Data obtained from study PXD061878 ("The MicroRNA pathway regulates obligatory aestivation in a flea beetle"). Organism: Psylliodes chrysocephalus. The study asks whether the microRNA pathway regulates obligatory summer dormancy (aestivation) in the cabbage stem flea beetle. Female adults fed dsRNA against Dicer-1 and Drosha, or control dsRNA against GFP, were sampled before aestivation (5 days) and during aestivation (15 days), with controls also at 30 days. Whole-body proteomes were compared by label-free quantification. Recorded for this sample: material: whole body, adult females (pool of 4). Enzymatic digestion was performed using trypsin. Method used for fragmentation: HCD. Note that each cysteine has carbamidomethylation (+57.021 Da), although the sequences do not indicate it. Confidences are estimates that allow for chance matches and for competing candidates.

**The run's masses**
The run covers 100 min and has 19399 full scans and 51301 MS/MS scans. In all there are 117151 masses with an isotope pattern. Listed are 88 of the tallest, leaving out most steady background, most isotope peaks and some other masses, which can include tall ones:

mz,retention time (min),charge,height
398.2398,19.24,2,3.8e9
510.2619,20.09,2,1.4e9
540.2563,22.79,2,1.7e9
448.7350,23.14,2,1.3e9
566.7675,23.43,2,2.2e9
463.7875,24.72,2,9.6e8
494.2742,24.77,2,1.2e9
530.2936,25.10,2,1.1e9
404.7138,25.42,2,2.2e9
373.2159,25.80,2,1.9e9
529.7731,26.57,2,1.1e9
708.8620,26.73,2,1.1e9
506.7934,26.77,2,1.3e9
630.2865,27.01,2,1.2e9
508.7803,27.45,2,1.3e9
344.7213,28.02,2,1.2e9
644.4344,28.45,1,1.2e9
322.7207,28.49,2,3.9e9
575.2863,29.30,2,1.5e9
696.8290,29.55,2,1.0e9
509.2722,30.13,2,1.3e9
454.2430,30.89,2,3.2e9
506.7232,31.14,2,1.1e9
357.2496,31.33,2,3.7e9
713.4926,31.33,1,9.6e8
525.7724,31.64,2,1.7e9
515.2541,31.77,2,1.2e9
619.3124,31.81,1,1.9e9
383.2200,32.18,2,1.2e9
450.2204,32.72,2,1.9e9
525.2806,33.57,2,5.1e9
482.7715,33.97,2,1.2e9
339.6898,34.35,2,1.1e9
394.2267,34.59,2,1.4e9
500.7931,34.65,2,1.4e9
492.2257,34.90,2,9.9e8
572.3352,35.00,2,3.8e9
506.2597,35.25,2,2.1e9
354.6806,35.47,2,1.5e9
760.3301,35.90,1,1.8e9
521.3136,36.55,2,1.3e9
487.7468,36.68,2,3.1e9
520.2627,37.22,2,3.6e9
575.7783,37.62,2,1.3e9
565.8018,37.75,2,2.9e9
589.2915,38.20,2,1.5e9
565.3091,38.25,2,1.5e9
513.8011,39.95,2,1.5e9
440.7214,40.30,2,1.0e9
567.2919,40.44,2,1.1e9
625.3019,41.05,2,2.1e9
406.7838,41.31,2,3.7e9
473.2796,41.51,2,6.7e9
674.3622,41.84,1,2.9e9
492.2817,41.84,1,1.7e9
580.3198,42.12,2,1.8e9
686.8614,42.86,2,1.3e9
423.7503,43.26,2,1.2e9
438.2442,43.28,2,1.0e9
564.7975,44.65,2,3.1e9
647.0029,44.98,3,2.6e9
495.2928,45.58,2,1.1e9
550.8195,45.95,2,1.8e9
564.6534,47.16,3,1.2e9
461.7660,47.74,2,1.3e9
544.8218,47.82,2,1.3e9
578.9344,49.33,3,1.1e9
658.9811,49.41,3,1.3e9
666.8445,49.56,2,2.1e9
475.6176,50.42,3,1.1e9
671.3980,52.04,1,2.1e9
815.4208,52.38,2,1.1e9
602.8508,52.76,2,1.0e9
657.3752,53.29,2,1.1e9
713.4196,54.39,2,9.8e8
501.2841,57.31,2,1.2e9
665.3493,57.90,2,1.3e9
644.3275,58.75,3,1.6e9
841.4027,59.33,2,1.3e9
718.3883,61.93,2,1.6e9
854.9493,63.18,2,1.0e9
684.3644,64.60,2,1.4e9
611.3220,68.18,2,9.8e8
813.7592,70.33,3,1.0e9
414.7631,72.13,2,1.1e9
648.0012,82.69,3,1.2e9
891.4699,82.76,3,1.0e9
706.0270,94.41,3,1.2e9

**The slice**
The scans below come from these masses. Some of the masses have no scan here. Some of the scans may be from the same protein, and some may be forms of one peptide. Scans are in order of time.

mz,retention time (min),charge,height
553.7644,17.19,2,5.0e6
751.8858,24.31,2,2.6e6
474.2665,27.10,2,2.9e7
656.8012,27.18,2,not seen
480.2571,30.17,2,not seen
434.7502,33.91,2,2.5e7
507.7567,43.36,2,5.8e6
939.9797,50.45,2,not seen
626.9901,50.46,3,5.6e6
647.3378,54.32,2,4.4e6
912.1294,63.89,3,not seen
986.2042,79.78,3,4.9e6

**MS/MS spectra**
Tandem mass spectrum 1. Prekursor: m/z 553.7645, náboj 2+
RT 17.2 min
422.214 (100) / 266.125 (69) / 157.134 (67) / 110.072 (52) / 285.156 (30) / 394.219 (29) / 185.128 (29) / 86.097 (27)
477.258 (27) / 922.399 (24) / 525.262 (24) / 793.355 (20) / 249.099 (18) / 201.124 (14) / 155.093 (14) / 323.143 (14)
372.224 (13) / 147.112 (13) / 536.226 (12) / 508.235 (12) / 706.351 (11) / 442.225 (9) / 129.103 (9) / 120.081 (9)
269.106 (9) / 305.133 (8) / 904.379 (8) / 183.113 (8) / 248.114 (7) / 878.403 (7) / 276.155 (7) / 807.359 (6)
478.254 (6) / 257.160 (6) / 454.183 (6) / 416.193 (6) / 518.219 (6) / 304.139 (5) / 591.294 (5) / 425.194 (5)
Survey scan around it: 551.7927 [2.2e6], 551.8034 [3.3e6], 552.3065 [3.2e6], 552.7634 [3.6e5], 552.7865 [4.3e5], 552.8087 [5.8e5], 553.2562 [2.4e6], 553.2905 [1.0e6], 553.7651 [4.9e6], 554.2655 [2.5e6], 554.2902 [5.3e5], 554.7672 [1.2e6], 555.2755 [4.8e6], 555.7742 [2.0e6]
Annotated peaks: 147.11 (y(1)), 807.36 (y(7)), 878.40 (y(8)), 129.10 (y(1)-18), 201.12 (a(2)), 86.10 (Imm-L/I)
Sequence: EVASDLEESK, 80% or LAESTEDDVK, 5%
More than one peptide fits the precursor and some of the fragments.
From: AMP deaminase (PSYICH_LOCUS11992, A0A9P0D8Z4), if the peptide is right

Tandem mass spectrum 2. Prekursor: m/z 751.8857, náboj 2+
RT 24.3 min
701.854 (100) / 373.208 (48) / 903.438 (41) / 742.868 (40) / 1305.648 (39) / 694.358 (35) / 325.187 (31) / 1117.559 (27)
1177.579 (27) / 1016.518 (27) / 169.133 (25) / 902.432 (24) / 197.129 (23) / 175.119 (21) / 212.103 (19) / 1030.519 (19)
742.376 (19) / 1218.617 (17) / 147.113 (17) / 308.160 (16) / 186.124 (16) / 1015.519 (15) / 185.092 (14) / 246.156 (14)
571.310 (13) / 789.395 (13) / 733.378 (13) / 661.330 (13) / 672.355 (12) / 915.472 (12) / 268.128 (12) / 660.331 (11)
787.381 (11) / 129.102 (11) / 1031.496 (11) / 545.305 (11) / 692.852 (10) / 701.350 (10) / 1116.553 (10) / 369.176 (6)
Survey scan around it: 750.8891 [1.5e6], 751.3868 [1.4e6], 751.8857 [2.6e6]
Annotated peaks: 147.11 (y(1)), 373.21 (y(3)), 571.31 (y(5)), 672.36 (y(6)), 787.38 (y(7)), 915.47 (y(8)), 1177.58 (y(10)), 694.36 (y(12)(2+)), 212.10 (b(2)), 325.19 (b(3)), 129.10 (y(1)-18), 308.16 (b(3)-17), 742.38 (prec-18(2+)), 742.87 (prec-17(2+))
Sequence: NPLFDKDTPTPEK at M+1, 99%
From: AMP deaminase (PSYICH_LOCUS11992, A0A9P0D8Z4)

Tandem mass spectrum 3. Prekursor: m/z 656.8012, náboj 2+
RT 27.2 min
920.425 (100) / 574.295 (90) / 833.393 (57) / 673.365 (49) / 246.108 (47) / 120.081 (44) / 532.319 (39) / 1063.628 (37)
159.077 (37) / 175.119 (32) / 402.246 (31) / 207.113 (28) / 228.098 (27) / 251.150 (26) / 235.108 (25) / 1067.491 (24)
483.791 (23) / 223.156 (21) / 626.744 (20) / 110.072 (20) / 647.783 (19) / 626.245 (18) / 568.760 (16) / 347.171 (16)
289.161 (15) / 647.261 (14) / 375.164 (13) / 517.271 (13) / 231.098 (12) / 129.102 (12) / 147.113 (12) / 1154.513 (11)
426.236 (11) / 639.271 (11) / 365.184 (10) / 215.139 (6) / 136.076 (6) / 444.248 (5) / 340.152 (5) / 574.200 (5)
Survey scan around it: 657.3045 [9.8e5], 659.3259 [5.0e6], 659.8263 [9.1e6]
Annotated peaks: 175.12 (y(1)), 289.16 (y(2)), 402.25 (y(3)), 517.27 (y(4)), 574.30 (y(5)), 673.37 (y(6)), 833.39 (y(7)), 920.43 (y(8)), 1067.49 (y(9)), 1154.51 (y(10)), 159.08 (b(2)), 246.11 (b(3)), 568.76 (y(10)-18(2+)), 228.10 (b(3)-18), 375.16 (b(4)-18), 207.11 (internal-SF-28), 235.11 (internal-SF), 120.08 (Imm-F)
Sequence: TGSFSCVGDINR, 99%
From: Plancitoxin-1 (PSYICH_LOCUS13748, A0A9P0D460)

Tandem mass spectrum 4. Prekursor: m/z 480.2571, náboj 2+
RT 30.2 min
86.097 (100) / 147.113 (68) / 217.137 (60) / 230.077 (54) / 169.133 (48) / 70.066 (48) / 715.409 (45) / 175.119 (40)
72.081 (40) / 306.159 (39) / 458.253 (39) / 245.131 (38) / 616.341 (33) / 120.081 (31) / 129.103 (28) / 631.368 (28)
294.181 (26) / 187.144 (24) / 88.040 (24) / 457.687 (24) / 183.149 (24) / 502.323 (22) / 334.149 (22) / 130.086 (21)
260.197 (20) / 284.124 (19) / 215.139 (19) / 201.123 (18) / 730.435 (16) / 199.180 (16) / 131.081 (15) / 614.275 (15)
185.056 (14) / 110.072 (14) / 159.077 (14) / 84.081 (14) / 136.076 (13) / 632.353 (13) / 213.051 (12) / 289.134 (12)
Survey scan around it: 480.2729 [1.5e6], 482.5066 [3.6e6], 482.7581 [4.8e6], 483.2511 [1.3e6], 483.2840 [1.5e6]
Annotated peaks: 147.11 (y(1)), 260.20 (y(2)), 502.32 (y(4)), 631.37 (y(5)), 730.44 (y(6)), 230.08 (b(2)), 129.10 (y(1)-18), 130.09 (y(1)-17), 213.05 (b(2)-17), 88.04 (a(1)), 72.08 (Imm-V), 84.08 (Imm-K-17), 86.10 (Imm-L/I)
Sequence: DNVEEIIK, 99%
From: AMP deaminase (PSYICH_LOCUS11992, A0A9P0D8Z4)

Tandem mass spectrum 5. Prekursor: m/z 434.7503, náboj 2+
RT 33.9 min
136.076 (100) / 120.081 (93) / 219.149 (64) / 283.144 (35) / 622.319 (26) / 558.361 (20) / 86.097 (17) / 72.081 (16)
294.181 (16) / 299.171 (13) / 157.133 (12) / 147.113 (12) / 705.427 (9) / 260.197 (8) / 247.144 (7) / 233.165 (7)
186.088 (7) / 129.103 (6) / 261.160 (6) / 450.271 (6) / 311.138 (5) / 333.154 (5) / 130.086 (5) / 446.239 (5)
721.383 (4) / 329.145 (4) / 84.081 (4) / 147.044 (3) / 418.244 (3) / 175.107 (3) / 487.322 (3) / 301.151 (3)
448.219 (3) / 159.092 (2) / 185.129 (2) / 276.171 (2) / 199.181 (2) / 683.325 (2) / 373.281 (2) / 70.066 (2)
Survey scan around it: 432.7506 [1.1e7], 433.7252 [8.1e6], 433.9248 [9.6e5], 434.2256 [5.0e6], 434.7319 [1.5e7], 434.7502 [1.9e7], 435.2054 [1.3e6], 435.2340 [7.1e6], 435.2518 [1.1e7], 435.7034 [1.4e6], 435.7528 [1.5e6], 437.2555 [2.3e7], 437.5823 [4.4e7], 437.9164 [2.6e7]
Annotated peaks: 147.11 (y(1)), 260.20 (y(2)), 373.28 (y(3)), 487.32 (y(4)), 558.36 (y(5)), 705.43 (y(6)), 311.14 (b(2)), 129.10 (y(1)-18), 130.09 (y(1)-17), 283.14 (a(2)), 186.09 (internal-AN), 299.17 (internal-ANI), 333.15 (internal-FAN), 446.24 (internal-FANI), 84.08 (Imm-K-17), 86.10 (Imm-L/I), 120.08 (Imm-F), 136.08 (Imm-Y)
Sequence: YFANIIK, 99%
From: AMP deaminase (PSYICH_LOCUS11992, A0A9P0D8Z4)

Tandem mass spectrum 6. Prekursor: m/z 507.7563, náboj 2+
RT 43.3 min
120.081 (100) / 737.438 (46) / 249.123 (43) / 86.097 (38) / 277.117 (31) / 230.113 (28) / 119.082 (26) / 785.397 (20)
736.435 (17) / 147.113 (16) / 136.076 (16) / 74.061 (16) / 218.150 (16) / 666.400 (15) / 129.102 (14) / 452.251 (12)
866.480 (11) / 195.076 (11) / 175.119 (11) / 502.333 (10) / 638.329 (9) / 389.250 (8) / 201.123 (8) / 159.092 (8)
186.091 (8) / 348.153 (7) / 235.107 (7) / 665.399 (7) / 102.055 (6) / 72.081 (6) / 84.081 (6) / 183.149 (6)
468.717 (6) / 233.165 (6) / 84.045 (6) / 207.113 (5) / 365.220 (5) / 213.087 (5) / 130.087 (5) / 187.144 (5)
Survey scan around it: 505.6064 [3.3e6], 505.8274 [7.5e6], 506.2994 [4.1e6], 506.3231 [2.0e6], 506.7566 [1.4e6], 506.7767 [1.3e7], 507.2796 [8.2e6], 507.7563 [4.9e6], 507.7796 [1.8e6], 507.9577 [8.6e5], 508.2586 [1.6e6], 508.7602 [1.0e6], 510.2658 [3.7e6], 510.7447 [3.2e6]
Annotated peaks: 147.11 (y(1)), 218.15 (y(2)), 365.22 (y(3)), 452.25 (y(4)), 638.33 (y(5)), 785.40 (y(6)), 230.11 (b(2)), 129.10 (y(1)-18), 130.09 (y(1)-17), 201.12 (y(2)-17), 213.09 (b(2)-17), 74.06 (a(1)), 84.05 (Imm-Q-17), 84.08 (Imm-K-17), 120.08 (Imm-F), 159.09 (Imm-W)
Sequence: TQFWSFAK, 99%
From: Plancitoxin-1 (PSYICH_LOCUS13748, A0A9P0D460)

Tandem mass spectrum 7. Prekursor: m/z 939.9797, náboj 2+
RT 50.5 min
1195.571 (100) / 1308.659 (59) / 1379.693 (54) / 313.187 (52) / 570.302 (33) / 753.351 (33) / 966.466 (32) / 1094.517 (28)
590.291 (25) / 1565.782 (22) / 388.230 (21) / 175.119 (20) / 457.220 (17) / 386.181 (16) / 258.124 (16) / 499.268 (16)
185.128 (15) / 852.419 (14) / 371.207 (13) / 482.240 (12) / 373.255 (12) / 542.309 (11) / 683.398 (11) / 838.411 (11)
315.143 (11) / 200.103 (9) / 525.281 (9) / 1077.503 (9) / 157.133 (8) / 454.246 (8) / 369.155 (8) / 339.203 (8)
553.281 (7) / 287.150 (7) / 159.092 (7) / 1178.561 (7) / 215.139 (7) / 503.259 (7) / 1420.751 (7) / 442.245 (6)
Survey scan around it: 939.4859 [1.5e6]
Annotated peaks: 175.12 (y(1)), 388.23 (y(3)), 503.26 (y(4)), 590.29 (y(5)), 753.35 (y(6)), 852.42 (y(7)), 966.47 (y(8)), 1094.52 (y(9)), 1195.57 (y(10)), 1308.66 (y(11)), 1379.69 (y(12)), 1565.78 (y(13)), 185.13 (b(2)), 313.19 (b(3)), 499.27 (b(4)), 570.30 (b(5)), 683.40 (b(6)), 371.21 (y(3)-17), 1077.50 (y(9)-17), 1178.56 (y(10)-17), 838.41 (y(14)-18(2+)), 482.24 (b(4)-17), 553.28 (b(5)-17), 157.13 (a(2)), 542.31 (a(5)), 200.10 (internal-AQ), 215.14 (internal-IT), 258.12 (internal-WA), 287.15 (internal-QW-28), 315.14 (internal-QW), 386.18 (internal-AQW), 457.22 (internal-AQWA), 159.09 (Imm-W)
Sequence: LAQWAITQNVYSDNVR at M+1, 99%
From: AMP deaminase (PSYICH_LOCUS11992, A0A9P0D8Z4)

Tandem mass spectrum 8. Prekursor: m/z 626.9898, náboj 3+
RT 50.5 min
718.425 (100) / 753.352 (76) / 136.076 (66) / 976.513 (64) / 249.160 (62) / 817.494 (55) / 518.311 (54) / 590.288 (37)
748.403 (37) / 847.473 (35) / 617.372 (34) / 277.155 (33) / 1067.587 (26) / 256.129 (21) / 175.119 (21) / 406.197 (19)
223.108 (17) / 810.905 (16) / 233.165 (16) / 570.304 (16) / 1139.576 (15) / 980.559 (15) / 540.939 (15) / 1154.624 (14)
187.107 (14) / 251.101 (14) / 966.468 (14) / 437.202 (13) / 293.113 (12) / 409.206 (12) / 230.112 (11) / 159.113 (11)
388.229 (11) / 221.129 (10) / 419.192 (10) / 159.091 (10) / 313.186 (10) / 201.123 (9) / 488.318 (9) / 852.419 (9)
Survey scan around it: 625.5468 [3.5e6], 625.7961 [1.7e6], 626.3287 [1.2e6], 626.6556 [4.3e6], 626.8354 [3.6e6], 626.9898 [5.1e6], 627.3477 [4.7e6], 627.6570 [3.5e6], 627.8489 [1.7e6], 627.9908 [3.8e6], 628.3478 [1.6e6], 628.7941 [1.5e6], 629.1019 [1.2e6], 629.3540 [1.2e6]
Annotated peaks: 175.12 (y(1)), 388.23 (y(3)), 590.29 (y(5)), 753.35 (y(6)), 852.42 (y(7)), 966.47 (y(8)), 313.19 (b(3)), 570.30 (b(5)), 136.08 (Imm-Y), 159.09 (Imm-W)
Sequence: LAQWAITQNVYSDNVR at M+1, 99%
From: AMP deaminase (PSYICH_LOCUS11992, A0A9P0D8Z4)

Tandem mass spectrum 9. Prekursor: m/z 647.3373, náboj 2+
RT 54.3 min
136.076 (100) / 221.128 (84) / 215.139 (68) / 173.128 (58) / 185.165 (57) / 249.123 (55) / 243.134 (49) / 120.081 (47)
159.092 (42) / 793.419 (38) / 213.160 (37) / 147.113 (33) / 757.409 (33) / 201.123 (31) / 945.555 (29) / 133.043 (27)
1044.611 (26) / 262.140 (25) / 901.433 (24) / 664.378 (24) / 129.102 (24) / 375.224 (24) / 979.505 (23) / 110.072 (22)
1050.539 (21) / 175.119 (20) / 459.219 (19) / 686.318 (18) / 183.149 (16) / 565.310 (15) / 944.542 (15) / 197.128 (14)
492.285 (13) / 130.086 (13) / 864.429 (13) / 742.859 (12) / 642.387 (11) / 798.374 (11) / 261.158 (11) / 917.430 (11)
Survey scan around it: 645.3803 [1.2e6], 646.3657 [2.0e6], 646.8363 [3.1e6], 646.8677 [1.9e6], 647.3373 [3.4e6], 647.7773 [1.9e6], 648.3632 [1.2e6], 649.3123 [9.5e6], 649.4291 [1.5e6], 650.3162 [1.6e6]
Annotated peaks: 175.12 (y(1)), 565.31 (y(4)), 664.38 (y(5)), 793.42 (y(6)), 979.51 (y(7)), 1050.54 (y(8)), 243.13 (b(2)), 215.14 (a(2)), 136.08 (Imm-Y), 159.09 (Imm-W)
Sequence: ELAWEVNYIR at M+1, 99%
From: ABC1 atypical kinase-like domain-containing protein (PSYICH_LOCUS13315, A0A9P0D2R0)

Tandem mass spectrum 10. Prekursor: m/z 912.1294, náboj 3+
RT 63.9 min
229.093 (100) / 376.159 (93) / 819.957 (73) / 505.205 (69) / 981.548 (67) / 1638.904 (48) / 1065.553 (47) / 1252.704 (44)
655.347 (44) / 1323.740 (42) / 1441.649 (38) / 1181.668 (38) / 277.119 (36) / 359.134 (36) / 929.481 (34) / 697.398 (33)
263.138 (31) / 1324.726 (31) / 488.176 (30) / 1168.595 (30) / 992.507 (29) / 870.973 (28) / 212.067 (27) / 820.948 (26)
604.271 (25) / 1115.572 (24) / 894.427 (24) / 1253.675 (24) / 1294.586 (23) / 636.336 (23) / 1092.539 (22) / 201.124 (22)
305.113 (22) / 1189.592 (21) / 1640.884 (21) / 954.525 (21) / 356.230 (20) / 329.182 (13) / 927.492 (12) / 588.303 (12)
Annotated peaks: 697.40 (y(6)), 981.55 (y(9)), 1181.67 (y(11)), 1252.70 (y(12)), 1323.74 (y(13)), 1638.90 (y(16)), 819.96 (y(16)(2+)), 927.49 (y(18)(2+)), 1065.55 (y(20)(2+)), 229.09 (b(2)), 376.16 (b(3)), 505.21 (b(4)), 604.27 (b(5)), 212.07 (b(2)-17), 359.13 (b(3)-17), 488.18 (b(4)-17), 201.12 (internal-SI), 277.12 (internal-FE), 329.18 (internal-ASIG)
Sequence: NNFEVFENTPFAAASIGQVHQATLK at M+1, 90%
From: ABC1 atypical kinase-like domain-containing protein (PSYICH_LOCUS13315, A0A9P0D2R0)

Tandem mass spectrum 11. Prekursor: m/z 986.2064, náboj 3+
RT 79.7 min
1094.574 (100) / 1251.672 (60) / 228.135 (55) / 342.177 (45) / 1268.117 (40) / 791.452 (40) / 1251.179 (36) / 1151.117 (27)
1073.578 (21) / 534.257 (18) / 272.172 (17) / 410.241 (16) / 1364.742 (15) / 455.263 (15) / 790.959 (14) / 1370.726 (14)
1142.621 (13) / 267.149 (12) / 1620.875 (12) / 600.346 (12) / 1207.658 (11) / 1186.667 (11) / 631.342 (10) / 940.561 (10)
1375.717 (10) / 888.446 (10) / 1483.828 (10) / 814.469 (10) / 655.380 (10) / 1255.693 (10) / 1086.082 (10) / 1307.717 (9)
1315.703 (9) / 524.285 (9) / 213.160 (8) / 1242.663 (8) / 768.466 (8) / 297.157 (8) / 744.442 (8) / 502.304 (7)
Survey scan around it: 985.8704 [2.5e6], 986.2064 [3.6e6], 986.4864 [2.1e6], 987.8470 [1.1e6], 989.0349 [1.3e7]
Annotated peaks: 272.17 (y(2)), 600.35 (y(5)), 940.56 (y(8)), 1142.62 (y(10)), 1255.69 (y(11)), 1370.73 (y(12)), 1483.83 (y(13)), 1620.88 (y(14)), 1094.57 (y(19)(2+)), 1151.12 (y(20)(2+)), 1207.66 (y(21)(2+)), 1251.18 (y(22)(2+)), 1307.72 (y(23)(2+)), 1364.74 (y(24)(2+)), 228.14 (b(2)), 342.18 (b(3)), 455.26 (b(4)), 655.38 (b(6)), 768.47 (b(7)), 1242.66 (y(22)-17(2+)), 524.29 (b(5)-18), 1251.67 (y(22)(2+)+i)
Sequence: NINISLLPQNVEHLDLSDNLLSQIPR at M+1, 99%
From: Protein windpipe (PSYICH_LOCUS4472, A0A9P0CR00)

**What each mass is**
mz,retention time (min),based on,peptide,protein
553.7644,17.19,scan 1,EVASDLEESK (uncertain),"AMP deaminase (A0A9P0D8Z4), if the peptide is right"
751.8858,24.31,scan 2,NPLFDKDTPTPEK at M+1,AMP deaminase (A0A9P0D8Z4)
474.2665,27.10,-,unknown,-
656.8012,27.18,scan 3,TGSFSCVGDINR,Plancitoxin-1 (A0A9P0D460)
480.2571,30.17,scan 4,DNVEEIIK,AMP deaminase (A0A9P0D8Z4)
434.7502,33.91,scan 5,YFANIIK,AMP deaminase (A0A9P0D8Z4)
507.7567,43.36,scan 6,TQFWSFAK,Plancitoxin-1 (A0A9P0D460)
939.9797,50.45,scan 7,LAQWAITQNVYSDNVR at M+1,AMP deaminase (A0A9P0D8Z4)
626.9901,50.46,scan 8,LAQWAITQNVYSDNVR at M+1,AMP deaminase (A0A9P0D8Z4)
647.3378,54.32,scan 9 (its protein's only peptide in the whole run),ELAWEVNYIR at M+1,ABC1 atypical kinase-like domain-containing protein (A0A9P0D2R0) (rests on one peptide)
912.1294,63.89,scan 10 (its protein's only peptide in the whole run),NNFEVFENTPFAAASIGQVHQATLK at M+1,ABC1 atypical kinase-like domain-containing protein (A0A9P0D2R0) (rests on one peptide)
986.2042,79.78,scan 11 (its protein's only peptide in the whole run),NINISLLPQNVEHLDLSDNLLSQIPR at M+1,Protein windpipe (A0A9P0CR00) (rests on one peptide)

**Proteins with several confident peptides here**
- Scans 2, 4, 5, 7 and 8: 4 peptides of AMP deaminase (PSYICH_LOCUS11992, A0A9P0D8Z4). These scans cover residues 214-221, 391-397, 428-443 and 510-522 of its 742 residues. Scan 1 may belong here too.
- Scans 3 and 6: 2 peptides of Plancitoxin-1 (PSYICH_LOCUS13748, A0A9P0D460). These scans cover residues 220-227 and 302-313 of its 346 residues.
- Scans 9 and 10: 2 peptides of ABC1 atypical kinase-like domain-containing protein (PSYICH_LOCUS13315, A0A9P0D2R0). These scans cover residues 345-369 and 420-429 of its 665 residues.